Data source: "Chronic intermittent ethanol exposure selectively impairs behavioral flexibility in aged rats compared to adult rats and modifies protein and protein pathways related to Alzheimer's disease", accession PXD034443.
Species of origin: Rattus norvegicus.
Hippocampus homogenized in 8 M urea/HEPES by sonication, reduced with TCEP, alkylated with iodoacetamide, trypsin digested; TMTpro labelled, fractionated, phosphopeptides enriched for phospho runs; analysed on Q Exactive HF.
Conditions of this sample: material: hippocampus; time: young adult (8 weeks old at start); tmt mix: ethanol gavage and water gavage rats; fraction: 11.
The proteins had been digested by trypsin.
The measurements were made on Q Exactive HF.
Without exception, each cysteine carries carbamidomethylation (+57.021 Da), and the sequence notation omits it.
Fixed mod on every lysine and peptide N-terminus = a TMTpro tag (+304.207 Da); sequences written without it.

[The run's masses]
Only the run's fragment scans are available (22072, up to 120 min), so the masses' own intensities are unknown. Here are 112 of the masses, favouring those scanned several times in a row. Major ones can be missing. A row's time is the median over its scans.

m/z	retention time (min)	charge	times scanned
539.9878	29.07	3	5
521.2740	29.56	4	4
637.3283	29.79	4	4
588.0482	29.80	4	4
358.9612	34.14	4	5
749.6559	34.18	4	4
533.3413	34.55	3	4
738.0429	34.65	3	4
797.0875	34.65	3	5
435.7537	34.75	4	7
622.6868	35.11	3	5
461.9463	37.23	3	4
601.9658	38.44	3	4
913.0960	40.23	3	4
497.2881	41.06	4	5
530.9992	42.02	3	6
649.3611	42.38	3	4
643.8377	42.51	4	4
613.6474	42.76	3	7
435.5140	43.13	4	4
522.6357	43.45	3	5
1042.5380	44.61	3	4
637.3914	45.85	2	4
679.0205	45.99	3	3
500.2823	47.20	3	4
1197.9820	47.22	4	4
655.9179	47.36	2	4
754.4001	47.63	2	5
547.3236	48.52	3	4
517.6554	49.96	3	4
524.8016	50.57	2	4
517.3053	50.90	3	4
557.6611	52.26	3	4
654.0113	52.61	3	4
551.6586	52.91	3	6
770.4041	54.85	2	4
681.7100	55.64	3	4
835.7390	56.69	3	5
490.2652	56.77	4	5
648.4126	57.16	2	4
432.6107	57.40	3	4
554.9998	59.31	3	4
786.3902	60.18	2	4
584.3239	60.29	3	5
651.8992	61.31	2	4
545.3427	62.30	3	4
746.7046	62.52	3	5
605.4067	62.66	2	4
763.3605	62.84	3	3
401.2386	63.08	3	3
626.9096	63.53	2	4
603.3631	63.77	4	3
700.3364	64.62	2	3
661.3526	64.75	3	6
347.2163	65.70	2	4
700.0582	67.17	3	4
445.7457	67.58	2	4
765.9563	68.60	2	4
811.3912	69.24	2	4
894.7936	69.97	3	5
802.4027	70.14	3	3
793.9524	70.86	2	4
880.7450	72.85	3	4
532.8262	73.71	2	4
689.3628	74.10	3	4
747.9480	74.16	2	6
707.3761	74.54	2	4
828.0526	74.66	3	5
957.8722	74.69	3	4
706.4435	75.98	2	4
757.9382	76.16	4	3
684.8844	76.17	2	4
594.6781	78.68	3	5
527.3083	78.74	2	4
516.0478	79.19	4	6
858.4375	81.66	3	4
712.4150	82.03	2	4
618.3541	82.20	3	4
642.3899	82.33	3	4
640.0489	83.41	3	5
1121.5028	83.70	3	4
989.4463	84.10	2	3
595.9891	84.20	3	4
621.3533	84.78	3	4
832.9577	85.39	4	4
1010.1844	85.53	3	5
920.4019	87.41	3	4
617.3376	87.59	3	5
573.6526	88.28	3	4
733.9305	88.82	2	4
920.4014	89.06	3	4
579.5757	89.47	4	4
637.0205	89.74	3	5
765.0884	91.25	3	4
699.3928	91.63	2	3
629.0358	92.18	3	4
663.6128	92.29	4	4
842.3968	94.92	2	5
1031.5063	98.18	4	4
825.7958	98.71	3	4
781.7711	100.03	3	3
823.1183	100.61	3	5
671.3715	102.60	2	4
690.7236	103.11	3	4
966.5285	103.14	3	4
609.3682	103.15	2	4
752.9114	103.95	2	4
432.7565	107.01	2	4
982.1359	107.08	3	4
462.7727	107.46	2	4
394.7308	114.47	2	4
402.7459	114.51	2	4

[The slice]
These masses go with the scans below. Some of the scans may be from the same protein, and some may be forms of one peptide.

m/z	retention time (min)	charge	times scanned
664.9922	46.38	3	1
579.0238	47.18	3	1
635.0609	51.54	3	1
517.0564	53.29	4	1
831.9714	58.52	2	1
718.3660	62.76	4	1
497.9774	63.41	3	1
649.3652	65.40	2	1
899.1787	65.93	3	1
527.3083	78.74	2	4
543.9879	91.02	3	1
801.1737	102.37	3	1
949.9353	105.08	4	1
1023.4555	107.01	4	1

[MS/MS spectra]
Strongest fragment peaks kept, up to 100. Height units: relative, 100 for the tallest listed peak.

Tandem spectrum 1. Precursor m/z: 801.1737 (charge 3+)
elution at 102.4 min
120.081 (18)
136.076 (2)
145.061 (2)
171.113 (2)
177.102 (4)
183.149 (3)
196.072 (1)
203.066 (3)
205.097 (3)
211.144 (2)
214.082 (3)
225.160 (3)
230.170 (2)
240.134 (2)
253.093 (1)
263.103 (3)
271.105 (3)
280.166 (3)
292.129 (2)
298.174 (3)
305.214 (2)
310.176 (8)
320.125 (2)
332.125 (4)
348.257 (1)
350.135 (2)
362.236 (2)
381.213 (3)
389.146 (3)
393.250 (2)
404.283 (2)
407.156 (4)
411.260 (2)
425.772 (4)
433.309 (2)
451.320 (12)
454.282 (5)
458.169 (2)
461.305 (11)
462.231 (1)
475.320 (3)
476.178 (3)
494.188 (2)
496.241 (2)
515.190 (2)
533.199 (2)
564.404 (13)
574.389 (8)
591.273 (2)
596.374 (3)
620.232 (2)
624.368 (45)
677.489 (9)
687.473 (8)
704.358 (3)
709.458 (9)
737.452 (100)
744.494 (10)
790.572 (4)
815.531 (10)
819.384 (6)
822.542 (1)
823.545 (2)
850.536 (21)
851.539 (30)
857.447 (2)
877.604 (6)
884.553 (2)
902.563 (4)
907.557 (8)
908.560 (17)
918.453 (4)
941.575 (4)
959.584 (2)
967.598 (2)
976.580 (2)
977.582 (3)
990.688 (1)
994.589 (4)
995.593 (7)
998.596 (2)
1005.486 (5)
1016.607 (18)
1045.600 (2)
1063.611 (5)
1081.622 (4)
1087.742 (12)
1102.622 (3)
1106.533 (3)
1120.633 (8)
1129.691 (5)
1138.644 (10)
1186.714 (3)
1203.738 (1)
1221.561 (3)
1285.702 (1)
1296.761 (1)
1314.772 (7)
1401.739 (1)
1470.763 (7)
Plausible peptides:
1. VAVLGASGGIGQPLSLLLK, high, 99%
Protein: Malate dehydrogenase, mitochondrial (Mdh2, P04636)
Labelled peaks:
b9: 1016.607
y2: 564.404
y1: 451.320
y7: 1087.742
b6: 815.531
b5: 744.494
y3: 677.489
b4: 687.473
b3: 574.389
b12: 1314.772
y5: 877.604
b10: 1129.691
b7: 902.563
y4: 790.572
b8-H2O: 941.575
int. PLS: 298.174
b11: 1186.714
int. PLS-H2O: 280.166
b2: 475.320
b8: 959.584
b1: 404.283
y1-H2O: 433.309
whole tag: 305.214
b7-H2O: 884.553
int. PLSL: 411.260
b9-H2O: 998.596
b12-H2O: 1296.761
y6: 990.688

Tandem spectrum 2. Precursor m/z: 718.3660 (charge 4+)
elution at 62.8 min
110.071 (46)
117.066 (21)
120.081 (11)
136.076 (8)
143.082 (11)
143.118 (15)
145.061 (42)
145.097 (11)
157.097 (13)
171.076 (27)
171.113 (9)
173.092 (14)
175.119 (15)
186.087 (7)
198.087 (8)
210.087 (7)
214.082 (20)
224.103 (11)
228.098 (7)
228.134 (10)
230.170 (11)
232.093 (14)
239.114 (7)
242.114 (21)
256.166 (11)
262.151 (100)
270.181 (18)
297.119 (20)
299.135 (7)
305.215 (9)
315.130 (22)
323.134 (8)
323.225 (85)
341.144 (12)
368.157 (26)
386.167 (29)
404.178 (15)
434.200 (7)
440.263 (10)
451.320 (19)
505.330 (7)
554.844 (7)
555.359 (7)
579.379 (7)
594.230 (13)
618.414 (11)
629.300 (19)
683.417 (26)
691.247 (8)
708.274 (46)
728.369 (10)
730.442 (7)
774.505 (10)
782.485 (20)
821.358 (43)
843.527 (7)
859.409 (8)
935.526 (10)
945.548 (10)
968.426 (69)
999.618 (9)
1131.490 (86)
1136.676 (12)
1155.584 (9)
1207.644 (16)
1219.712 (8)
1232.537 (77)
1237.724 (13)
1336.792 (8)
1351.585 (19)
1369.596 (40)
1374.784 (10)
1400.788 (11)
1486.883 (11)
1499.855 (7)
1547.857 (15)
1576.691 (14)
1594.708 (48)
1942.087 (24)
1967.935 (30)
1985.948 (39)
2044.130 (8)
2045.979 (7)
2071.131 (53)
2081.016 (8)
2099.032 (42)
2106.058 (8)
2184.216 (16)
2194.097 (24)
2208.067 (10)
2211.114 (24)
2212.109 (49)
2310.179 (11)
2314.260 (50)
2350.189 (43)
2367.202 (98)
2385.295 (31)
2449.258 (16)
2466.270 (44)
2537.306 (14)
Plausible peptides:
1. SGSTAVGVLISPQHTYFINCGDSR, fairly high, 90%
Protein: Protein phosphatase 1A (Ppm1a, P20650)
Labelled peaks:
y2: 262.151
y9: 1131.490
y10: 1232.537
y8: 968.426
y13: 1594.708
y6: 708.274
imm H: 110.071
y7: 821.358
y11: 1369.596
y11-H2O: 1351.585
int. GVL: 270.181
y1: 175.119
y13-H2O: 1576.691
y5: 594.230
imm F: 120.081
int. VGV: 256.166
int. AVG: 228.134
whole tag: 305.215
imm Y: 136.076
y6-NH3: 691.247
y4: 434.200
y18-H2O: 2045.979

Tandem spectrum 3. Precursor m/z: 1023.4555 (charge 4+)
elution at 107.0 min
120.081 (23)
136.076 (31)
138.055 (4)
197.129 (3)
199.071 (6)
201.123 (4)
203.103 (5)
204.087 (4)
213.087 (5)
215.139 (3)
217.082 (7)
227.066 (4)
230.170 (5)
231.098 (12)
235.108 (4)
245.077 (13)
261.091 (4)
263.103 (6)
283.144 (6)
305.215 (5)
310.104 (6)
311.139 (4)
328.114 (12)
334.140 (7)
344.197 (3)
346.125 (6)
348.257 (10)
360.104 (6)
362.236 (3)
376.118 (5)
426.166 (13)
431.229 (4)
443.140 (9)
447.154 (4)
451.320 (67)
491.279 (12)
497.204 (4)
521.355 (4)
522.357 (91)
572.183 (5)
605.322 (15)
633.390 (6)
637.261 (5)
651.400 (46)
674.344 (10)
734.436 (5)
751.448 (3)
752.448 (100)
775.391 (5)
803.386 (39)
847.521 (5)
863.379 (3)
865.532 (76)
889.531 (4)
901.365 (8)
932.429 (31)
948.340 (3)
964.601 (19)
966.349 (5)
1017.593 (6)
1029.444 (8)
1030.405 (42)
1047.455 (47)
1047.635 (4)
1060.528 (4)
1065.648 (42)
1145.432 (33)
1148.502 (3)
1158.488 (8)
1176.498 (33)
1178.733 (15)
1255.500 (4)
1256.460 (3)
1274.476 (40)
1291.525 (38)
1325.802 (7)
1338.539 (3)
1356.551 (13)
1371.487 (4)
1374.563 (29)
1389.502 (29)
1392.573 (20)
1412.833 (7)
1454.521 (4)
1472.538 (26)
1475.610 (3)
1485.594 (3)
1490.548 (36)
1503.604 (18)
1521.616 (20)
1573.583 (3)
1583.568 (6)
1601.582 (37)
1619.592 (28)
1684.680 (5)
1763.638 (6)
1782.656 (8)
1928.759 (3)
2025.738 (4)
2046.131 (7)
Plausible peptides:
1. GENS(ph)EEDEDTEYFDAMEDSTSFITVITEAK, high, 99%
Protein: Oxysterol-binding protein (Osbp2, D3ZHG4)
Labelled peaks:
y4: 752.448
y2: 522.357
y5: 865.532
y1: 451.320
b7-H3PO4: 1047.455
y3: 651.400
y7: 1065.648
b6: 1030.405
b8: 1274.476
b5-H3PO4: 803.386
b9-H3PO4: 1291.525
b11-H2O: 1601.582
b10: 1490.548
b8-H3PO4: 1176.498
b7: 1145.432
b6-H3PO4: 932.429
imm Y: 136.076
b9: 1389.502
b11: 1619.592
b10-H2O: 1472.538
imm F: 120.081
b11-H3PO4: 1521.616
b10-H3PO4: 1392.573
y6: 964.601
b3: 605.322
y8: 1178.733
int. YFD: 426.166
int. ED: 245.077
b2: 491.279
int. TE: 231.098
int. EDT-H2O: 328.114
b4-H3PO4: 674.344
b12: 1782.656
b5: 901.365
int. FDA: 334.140
int. DT: 217.082
y9: 1325.802
y10: 1412.833
int. FD: 263.103
int. EDT: 346.125
int. YF-CO: 283.144
int. DT-H2O: 199.071
y3-H2O: 633.390
int. DED: 360.104
whole tag: 305.215
y5-H2O: 847.521
int. TE-H2O: 213.087
b12-H3PO4: 1684.680
int. TE-CO: 203.103
y4-H2O: 734.436
int. MED: 376.118
b9-H2O: 1371.487
int. ED-H2O: 227.066
y7-H2O: 1047.635
int. ME: 261.091
int. TV: 201.123
int. YFDA: 497.204
int. YF: 311.139
int. SF: 235.108
int. DAME: 447.154
int. IT-H2O: 197.129
b1: 362.236
b8-H2O: 1256.460
int. IT: 215.139

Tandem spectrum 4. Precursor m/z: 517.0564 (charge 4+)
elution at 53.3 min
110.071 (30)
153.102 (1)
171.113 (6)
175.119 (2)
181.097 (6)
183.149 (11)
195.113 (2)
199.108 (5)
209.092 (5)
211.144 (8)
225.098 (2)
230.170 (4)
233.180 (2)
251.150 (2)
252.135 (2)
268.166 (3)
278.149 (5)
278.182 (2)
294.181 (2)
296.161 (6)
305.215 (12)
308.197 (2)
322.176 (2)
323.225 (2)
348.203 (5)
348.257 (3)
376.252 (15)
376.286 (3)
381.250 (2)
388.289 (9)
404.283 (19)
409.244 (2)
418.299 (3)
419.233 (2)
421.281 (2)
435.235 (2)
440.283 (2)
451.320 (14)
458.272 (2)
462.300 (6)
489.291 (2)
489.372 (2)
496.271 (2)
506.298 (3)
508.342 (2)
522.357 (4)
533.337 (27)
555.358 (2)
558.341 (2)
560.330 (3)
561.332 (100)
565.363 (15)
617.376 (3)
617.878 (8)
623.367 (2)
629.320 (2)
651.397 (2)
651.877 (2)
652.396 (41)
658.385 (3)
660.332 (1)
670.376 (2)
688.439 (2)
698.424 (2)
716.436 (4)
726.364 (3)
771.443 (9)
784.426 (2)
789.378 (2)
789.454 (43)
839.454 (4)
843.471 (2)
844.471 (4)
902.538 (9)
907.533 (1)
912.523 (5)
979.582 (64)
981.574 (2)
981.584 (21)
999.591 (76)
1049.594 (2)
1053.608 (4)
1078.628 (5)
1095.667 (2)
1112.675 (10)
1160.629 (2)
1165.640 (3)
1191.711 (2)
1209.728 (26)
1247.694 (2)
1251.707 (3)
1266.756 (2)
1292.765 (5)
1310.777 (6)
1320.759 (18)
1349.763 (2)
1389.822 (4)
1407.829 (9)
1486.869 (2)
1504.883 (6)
Plausible peptides:
1. ANAPPTPLPLHSNK, high, 99%
Protein: WAS/WASL interacting protein family, member 2 (Wipf2, D3ZUD3)
Labelled peaks:
b3: 561.332
y6: 999.591
y4: 789.454
y3: 652.396
imm H: 110.071
a3: 533.337
y8: 1209.728
y6-H2O: 981.584
b1: 376.252
y2: 565.363
y1: 451.320
whole tag: 305.215
int. PL-CO: 183.149
y7: 1112.675
y4-H2O: 771.443
y10: 1407.829
y5: 902.538
int. PL: 211.144
y11: 1504.883
y9: 1310.777
int. PT-CO: 171.113
a2: 462.300
int. PPT: 296.161
int. PT-H2O: 181.097
y9-H2O: 1292.765
int. PLH: 348.203
int. PT: 199.108
int. PPT-H2O: 278.149
y10-H2O: 1389.822
b6-NH3: 839.454
b4: 658.385
int. PPTPL: 506.298
a1: 348.257
y8-H2O: 1191.711
b8-NH3: 1049.594
int. PTPL: 409.244
int. PLP: 308.197
int. PLPLH: 558.341
int. HS: 225.098
int. PP: 195.113
y11-H2O: 1486.869
int. PLPL: 421.281
int. LH: 251.150
int. PLHS: 435.235

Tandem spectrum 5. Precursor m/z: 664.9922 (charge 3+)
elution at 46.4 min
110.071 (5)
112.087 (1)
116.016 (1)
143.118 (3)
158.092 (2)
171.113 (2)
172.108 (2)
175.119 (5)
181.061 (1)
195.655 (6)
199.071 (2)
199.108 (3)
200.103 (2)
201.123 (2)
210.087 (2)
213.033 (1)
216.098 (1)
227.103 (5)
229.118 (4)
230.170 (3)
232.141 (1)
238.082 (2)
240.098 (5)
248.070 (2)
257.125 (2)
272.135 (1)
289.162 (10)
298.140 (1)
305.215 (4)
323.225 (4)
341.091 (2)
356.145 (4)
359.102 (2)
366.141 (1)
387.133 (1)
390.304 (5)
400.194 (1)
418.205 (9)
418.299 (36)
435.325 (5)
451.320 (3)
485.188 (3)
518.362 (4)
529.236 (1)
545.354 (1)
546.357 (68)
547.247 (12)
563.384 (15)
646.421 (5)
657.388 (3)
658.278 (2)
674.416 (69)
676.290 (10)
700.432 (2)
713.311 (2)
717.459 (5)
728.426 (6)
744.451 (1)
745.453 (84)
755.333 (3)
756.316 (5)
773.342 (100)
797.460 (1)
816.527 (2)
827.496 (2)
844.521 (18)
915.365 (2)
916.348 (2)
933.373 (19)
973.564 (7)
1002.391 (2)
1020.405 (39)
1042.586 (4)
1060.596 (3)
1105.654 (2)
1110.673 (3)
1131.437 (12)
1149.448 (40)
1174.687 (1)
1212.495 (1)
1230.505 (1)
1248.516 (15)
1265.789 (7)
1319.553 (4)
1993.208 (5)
Plausible peptides:
1. IQQAVESCPEEEGGR, high, 99%
Protein: Rho guanine nucleotide exchange factor 28 (Arhgef28, P0C6P5)
Labelled peaks:
y7: 773.342
b4: 745.453
b3: 674.416
b2: 546.357
y10: 1149.448
y9: 1020.405
b1: 418.299
y8: 933.373
b5: 844.521
y11: 1248.516
y5: 547.247
y10-H2O: 1131.437
y3: 289.162
y6: 676.290
y4: 418.205
b6: 973.564
b4-NH3: 728.426
a4: 717.459
a1: 390.304
a3: 646.421
int. PE: 227.103
y1: 175.119
y7-NH3: 756.316
int. PEE: 356.145
int. VE: 229.118
whole tag: 305.215
a2: 518.362
b7-H2O: 1042.586
y12: 1319.553
int. PEEE: 485.188
int. AV-CO: 143.118
b3-NH3: 657.388
int. PE-CO: 199.108
b7: 1060.596
y7-H2O: 755.333
y9-H2O: 1002.391
y1-NH3: 158.092
y6-H2O: 658.278
int. QQ: 257.125
y8-NH3: 916.348
int. VE-CO: 201.123
a5: 816.527
int. SC: 248.070
int. AV: 171.113
y8-H2O: 915.365
int. QA-CO: 172.108
b5-NH3: 827.496
int. QA: 200.103
y5-H2O: 529.236
y11-H2O: 1230.505
int. CPE: 387.133
y3-NH3: 272.135
imm R-NH3: 112.087
y2: 232.141
y4-H2O: 400.194

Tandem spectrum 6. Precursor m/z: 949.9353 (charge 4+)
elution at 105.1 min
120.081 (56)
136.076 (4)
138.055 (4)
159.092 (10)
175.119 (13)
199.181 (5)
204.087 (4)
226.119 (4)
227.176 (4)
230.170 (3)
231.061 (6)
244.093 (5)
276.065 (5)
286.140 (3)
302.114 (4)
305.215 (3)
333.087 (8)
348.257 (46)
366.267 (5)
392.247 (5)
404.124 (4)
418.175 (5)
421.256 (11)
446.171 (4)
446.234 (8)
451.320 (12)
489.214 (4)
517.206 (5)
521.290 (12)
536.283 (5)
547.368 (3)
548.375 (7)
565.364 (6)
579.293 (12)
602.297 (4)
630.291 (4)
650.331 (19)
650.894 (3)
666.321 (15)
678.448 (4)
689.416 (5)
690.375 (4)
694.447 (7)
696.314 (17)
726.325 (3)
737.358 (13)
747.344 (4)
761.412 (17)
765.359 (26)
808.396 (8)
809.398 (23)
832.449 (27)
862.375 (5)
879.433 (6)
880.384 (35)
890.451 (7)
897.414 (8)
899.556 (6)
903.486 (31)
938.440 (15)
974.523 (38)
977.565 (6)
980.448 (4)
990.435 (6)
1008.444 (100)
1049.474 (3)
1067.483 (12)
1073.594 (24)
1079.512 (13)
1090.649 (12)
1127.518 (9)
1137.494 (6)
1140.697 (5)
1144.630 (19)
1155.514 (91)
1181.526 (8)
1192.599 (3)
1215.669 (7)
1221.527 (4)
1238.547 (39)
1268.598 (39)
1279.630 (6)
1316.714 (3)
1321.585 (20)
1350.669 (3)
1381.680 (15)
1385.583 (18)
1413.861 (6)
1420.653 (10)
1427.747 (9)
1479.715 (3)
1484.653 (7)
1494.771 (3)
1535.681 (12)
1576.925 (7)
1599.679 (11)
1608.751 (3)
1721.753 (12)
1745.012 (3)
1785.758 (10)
Plausible peptides:
1. SEEDDQFIILACDGIWDVM(ox)GNEELCDFVR with an M+1 precursor, high, 99%
Protein: Protein phosphatase 1A (Ppm1a, P20650)
Labelled peaks:
b6: 1008.444
b7: 1155.514
imm F: 120.081
y10: 1238.547
b8: 1268.598
b5: 880.384
b4: 765.359
y6: 809.398
y11-CH4SO: 1321.585
b3: 650.331
y11: 1385.583
y5: 696.314
y7: 938.440
b9: 1381.680
y1: 175.119
b2: 521.290
y8: 1067.483
y13-CH4SO: 1535.681
y14-CH4SO: 1721.753
y3: 421.256
y13: 1599.679
y12-CH4SO: 1420.653
imm W: 159.092
y14: 1785.758
a7: 1127.518
int. CDG: 333.087
y9: 1181.526
y12: 1484.653
b7-H2O: 1137.494
b6-H2O: 990.435
int. DD: 231.061
int. DQ: 244.093
b1: 392.247
int. VM(ox)GN: 418.175
b5-H2O: 862.375
int. CD: 276.065
y4: 536.283
int. II-CO: 199.181
int. CDGI: 446.171
int. ACDG: 404.124
a6: 980.448
int. WD: 302.114
int. II: 227.176
b4-H2O: 747.344
y10-NH3: 1221.527
whole tag: 305.215
b10: 1494.771
y8-H2O: 1049.474
int. DGI: 286.140

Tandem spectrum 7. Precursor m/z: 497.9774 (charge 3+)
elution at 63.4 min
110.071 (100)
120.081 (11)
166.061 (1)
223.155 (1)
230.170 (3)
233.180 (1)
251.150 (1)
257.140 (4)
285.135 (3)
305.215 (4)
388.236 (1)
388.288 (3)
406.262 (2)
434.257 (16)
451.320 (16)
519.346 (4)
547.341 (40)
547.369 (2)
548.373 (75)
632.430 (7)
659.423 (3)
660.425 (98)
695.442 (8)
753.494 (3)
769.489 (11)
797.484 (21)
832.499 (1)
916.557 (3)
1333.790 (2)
Plausible peptides:
1. EILHFPK, high, 99%
Protein: E3 ubiquitin-protein ligase TRIM32 (Trim32, Q66H79)
Labelled peaks:
imm H: 110.071
b3: 660.425
y2: 548.373
b2: 547.341
b4: 797.484
y1: 451.320
b1: 434.257
imm F: 120.081
a4: 769.489
y3: 695.442
a3: 632.430
a2: 519.346
whole tag: 305.215
int. HF-CO: 257.140
int. HF: 285.135
a1: 406.262
int. LH-CO: 223.155
y4: 832.499
int. LH: 251.150

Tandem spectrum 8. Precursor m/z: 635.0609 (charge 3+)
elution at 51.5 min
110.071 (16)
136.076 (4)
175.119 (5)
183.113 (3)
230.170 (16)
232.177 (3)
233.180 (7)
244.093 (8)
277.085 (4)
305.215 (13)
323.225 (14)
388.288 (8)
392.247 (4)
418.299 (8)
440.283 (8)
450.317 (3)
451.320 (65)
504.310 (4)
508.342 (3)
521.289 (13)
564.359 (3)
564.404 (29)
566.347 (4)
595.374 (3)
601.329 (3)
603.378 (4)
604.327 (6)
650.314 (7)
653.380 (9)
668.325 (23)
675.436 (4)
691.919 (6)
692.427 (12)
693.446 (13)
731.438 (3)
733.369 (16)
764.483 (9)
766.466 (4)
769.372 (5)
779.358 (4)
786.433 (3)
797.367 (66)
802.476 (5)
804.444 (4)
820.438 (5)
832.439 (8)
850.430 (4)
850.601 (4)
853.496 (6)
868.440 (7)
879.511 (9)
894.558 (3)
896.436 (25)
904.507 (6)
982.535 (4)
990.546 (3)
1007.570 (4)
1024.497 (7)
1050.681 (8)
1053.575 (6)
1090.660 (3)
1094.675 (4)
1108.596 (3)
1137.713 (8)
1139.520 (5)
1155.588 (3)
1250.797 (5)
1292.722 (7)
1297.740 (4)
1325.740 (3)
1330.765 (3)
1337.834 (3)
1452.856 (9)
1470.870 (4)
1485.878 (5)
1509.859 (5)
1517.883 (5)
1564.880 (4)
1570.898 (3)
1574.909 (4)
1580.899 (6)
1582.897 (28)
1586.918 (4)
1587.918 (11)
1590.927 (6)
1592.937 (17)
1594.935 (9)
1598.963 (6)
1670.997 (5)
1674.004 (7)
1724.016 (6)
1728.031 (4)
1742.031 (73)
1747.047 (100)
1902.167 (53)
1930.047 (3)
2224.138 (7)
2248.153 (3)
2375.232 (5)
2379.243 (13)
Plausible peptides:
1. LKAESLSDK, fairly high, 90%
Protein: Citron rho-interacting kinase (Cit, E9PSL7)
Labelled peaks:
y1: 451.320
whole tag: 305.215
y3: 653.380
b8: 1452.856
b4: 1050.681
b5: 1137.713
b1: 418.299
y5: 853.496
y7: 1053.575
b6: 1250.797
y8: 1485.878
b2: 850.601
y2: 566.347
y6: 982.535
y4: 766.466
b7: 1337.834

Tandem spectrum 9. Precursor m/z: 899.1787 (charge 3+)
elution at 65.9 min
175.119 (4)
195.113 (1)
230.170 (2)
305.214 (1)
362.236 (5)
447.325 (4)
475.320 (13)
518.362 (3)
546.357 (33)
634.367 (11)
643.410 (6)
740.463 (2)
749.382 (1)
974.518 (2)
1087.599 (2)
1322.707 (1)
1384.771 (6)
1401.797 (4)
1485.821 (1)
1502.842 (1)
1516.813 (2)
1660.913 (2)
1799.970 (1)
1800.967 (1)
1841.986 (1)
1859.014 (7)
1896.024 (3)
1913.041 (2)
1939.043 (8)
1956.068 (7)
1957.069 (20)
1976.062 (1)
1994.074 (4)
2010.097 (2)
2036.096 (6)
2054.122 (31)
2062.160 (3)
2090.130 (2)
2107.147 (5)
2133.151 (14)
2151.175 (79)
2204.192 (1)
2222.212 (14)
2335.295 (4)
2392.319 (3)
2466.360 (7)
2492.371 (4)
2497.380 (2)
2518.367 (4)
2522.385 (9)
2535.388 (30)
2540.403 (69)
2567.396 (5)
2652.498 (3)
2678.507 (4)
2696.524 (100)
Plausible peptides:
1. GLAPPPPTSATPSLLSNRPPPPAR, fairly high, 90%
Protein: WAS/WASL interacting protein family, member 2 (Wipf2, D3ZUD3)
Labelled peaks:
b3: 546.357
y21-NH3: 2133.151
b2: 475.320
y6: 634.367
y19-NH3: 1939.043
y19: 1956.068
y18: 1859.014
b4: 643.410
y13-NH3: 1384.771
y20-NH3: 2036.096
b1: 362.236
y1: 175.119
y13: 1401.797
a2: 447.325
b21-H2O: 2335.295
a3: 518.362
b18: 2062.160
y16: 1660.913
y9-NH3: 974.518
y10-NH3: 1087.599
b5: 740.463
y14: 1502.842
y22-NH3: 2204.192
y18-NH3: 1841.986
y14-NH3: 1485.821
whole tag: 305.214

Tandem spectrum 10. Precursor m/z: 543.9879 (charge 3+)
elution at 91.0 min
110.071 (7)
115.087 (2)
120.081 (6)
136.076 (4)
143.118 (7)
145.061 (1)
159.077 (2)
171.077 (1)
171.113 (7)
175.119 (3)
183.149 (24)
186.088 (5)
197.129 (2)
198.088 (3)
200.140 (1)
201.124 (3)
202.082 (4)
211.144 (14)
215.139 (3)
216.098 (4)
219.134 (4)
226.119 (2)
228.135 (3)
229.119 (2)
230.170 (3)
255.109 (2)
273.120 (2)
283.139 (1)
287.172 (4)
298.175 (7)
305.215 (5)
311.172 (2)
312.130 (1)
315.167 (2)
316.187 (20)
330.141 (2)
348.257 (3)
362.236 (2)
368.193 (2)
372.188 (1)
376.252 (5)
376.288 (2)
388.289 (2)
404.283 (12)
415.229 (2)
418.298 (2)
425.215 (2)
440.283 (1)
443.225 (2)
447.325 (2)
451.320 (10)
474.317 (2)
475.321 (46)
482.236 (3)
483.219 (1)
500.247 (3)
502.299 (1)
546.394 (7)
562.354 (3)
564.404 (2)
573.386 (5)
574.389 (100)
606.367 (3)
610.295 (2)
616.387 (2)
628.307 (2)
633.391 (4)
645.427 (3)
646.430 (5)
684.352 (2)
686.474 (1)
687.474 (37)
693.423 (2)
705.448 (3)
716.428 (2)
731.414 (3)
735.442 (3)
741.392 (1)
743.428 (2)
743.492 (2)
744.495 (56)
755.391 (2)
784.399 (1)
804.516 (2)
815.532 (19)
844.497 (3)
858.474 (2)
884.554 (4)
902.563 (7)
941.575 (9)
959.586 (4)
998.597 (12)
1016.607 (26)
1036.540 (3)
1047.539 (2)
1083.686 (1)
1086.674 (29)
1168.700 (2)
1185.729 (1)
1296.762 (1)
Relative to scan 1, the neutral mass is about 771.56 Da lighter. Shared peaks include that scan's b2, b3, b4, b5, b6, b7, b8 and b9. Moved by the same mass: that scan's y6 to 219.134 (y2 here), y7 to 316.187 (y3 here).
Plausible peptides:
1. VAVLGASGGIGQPLS, high, 99%
Protein: Malate dehydrogenase, mitochondrial (Mdh2, P04636)
Labelled peaks:
b3: 574.389
b5: 744.495
b2: 475.321
b4: 687.474
b9: 1016.607
int. PL-CO: 183.149
y3: 316.187
b6: 815.532
int. PL: 211.144
b9-H2O: 998.597
b1: 404.283
b8-H2O: 941.575
y3-H2O: 298.175
a3: 546.394
int. AV-CO: 143.118
b7: 902.563
int. AV: 171.113
int. GQ: 186.088
whole tag: 305.215
int. GAS: 216.098
y2: 219.134
b7-H2O: 884.554
int. SGG: 202.082
b8: 959.586
y2-H2O: 201.124
int. GGI: 228.135
int. GAS-H2O: 198.088
a2: 447.325
int. SGGI: 315.167
int. QP: 226.119
a1: 376.288
int. AS: 159.077
int. GASG: 273.120
b11-H2O: 1168.700
int. GQP: 283.139
b12-H2O: 1296.762
int. SG: 145.061

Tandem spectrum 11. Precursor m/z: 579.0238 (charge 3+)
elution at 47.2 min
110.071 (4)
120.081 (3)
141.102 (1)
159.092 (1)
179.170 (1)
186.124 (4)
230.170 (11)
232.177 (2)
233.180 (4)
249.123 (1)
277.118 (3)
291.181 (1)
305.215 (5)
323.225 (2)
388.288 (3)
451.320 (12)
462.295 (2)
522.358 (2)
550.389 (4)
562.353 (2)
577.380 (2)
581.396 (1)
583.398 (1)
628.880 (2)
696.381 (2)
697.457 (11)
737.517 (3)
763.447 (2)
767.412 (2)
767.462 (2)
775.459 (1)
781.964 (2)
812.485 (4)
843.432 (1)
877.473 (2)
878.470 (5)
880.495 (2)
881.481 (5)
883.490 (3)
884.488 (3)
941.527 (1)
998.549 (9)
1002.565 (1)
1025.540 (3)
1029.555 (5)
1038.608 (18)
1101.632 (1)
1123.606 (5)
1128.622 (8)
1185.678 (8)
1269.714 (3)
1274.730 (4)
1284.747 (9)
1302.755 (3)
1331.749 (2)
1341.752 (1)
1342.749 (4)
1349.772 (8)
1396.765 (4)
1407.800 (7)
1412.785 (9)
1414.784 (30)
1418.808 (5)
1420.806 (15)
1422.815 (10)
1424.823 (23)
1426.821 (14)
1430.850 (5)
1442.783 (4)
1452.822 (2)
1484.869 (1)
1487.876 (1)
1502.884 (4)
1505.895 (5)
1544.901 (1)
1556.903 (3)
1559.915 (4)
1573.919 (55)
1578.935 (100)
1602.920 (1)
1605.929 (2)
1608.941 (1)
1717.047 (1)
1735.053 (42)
Plausible peptides:
1. KGEDFVK, fairly high, 90%
Protein: Malate dehydrogenase, mitochondrial (Mdh2, P04636)
Labelled peaks:
prec: 1735.053
b4: 1038.608
y1: 451.320
y3: 697.457
y6: 998.549
b6: 1284.747
b5: 1185.678
whole tag: 305.215
y2: 550.389
y4: 812.485
b1: 737.517
imm F: 120.081
b3²⁺: 462.295
y5: 941.527

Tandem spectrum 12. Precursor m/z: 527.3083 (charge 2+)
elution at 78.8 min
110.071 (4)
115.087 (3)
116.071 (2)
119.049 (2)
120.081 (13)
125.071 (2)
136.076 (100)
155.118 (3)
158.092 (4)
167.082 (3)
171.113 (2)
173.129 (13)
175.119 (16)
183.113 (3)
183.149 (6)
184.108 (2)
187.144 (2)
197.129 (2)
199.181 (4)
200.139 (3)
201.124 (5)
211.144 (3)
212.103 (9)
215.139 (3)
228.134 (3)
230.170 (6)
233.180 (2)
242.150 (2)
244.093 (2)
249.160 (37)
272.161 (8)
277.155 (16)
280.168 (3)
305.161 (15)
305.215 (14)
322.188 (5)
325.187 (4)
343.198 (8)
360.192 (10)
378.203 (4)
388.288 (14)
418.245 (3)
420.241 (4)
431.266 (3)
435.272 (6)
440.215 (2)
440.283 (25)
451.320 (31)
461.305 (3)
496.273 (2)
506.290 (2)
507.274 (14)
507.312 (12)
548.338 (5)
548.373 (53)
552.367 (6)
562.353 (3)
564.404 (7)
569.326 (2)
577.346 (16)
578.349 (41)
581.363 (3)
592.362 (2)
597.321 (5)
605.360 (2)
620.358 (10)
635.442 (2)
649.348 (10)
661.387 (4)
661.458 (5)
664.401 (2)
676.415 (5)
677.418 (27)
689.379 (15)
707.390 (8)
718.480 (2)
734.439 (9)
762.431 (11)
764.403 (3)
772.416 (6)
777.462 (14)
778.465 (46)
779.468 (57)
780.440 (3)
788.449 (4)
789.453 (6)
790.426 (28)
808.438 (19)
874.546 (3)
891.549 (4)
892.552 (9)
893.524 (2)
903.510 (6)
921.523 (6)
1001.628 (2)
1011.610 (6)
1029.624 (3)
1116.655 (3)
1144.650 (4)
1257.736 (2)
Plausible peptides: no peptide assigned

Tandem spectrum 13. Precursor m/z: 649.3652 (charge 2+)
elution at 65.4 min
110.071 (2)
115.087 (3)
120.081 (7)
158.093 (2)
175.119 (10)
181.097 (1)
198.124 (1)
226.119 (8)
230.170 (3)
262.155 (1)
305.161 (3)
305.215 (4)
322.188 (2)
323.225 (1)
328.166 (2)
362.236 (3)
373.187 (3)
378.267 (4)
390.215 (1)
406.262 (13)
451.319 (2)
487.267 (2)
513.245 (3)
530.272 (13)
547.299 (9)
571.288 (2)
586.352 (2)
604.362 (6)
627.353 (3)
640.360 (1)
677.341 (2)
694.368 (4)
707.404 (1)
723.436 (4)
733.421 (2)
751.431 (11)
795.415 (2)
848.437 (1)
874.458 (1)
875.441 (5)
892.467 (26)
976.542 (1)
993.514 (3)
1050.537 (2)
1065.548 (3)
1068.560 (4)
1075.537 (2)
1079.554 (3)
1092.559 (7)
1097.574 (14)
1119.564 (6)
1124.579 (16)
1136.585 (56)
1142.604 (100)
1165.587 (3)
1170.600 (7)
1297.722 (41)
Plausible peptides:
1. TPTFPQFR, high, 99%
Protein: WD repeat domain 13 (Wdr13, G3V6Q3)
Labelled peaks:
prec: 1297.722
y7: 892.467
b1: 406.262
y4-NH3: 530.272
b4: 751.431
y1: 175.119
y4: 547.299
imm F: 120.081
b3: 604.362
y7-NH3: 875.441
a4: 723.436
a1: 378.267
whole tag: 305.215
y5: 694.368
int. FPQ: 373.187
y2-NH3: 305.161
b3-H2O: 586.352
b4-H2O: 733.421
y5-NH3: 677.341
int. PTFPQ: 571.288
y1-NH3: 158.093
y2: 322.188
y6: 795.415
y7-H2O: 874.458
prec-H2O²⁺: 640.360
b6: 976.542

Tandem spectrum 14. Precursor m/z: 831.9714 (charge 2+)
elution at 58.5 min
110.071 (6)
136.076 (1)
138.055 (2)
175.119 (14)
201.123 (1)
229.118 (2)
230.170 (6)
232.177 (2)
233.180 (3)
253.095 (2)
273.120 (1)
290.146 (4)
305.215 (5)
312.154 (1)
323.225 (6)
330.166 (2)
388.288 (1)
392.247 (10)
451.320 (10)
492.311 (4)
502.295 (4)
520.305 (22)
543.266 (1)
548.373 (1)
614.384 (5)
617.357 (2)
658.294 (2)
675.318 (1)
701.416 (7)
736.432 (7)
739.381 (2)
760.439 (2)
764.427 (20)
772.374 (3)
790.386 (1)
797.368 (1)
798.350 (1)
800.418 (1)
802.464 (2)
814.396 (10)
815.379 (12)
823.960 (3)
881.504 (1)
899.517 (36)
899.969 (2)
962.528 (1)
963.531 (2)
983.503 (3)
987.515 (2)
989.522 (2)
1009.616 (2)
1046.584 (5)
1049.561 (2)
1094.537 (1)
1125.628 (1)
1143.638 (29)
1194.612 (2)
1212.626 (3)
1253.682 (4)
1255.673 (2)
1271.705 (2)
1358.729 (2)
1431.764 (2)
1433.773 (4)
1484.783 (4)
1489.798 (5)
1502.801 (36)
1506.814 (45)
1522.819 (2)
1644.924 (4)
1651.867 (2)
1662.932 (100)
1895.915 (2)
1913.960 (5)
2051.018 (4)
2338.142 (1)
Plausible peptides:
1. SQPFPTSYK, high, 99%
Protein: Galactocerebrosidase (Galc, G3V6H1)
Labelled peaks:
prec: 1662.932
y5: 899.517
y7: 1143.638
b2: 520.305
b4: 764.427
y1: 451.320
b1: 392.247
a4: 736.432
y3: 701.416
y2: 614.384
whole tag: 305.215
y6: 1046.584
b2-H2O: 502.295
a2: 492.311
y8-H2O: 1253.682
b8: 1212.626
y4: 802.464
b7: 1049.561
b3: 617.357
y8: 1271.705
b6 13C: 963.531
b8-H2O: 1194.612
b6: 962.528
y5-H2O: 881.504
y7-H2O: 1125.628
imm Y: 136.076

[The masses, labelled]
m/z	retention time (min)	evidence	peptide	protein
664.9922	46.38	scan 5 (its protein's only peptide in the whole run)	IQQAVESCPEEEGGR	Arhgef28 (rests on one peptide)
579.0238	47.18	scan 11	KGEDFVK	Mdh2
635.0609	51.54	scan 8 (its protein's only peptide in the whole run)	LKAESLSDK	Cit (rests on one peptide)
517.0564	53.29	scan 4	ANAPPTPLPLHSNK	Wipf2
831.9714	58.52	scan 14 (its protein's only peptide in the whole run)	SQPFPTSYK	Galc (rests on one peptide)
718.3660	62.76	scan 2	SGSTAVGVLISPQHTYFINCGDSR	Ppm1a
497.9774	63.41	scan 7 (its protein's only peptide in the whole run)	EILHFPK	Trim32 (rests on one peptide)
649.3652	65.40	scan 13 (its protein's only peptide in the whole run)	TPTFPQFR	Wdr13 (rests on one peptide)
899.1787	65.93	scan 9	GLAPPPPTSATPSLLSNRPPPPAR	Wipf2
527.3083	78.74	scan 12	unassigned	-
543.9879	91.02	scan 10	VAVLGASGGIGQPLS	Mdh2
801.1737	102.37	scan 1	VAVLGASGGIGQPLSLLLK	Mdh2
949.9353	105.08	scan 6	SEEDDQFIILACDGIWDVM(ox)GNEELCDFVR with an M+1 precursor	Ppm1a
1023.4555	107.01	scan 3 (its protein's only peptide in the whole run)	GENS(ph)EEDEDTEYFDAMEDSTSFITVITEAK	Osbp2 (rests on one peptide)

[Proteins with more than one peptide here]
- Scans 1, 10 and 11: 3 peptides of Malate dehydrogenase, mitochondrial (Mdh2, P04636). These scans cover residues 27-45 and 329-335 of its 338 residues.
- Scans 2 and 6: 2 peptides of Protein phosphatase 1A (Ppm1a, P20650). These scans cover residues 125-148 and 227-255 of its 382 residues.
- Scans 4 and 9: 2 peptides of WAS/WASL interacting protein family, member 2 (Wipf2, D3ZUD3). These scans cover residues 186-199 and 293-316 of its 440 residues.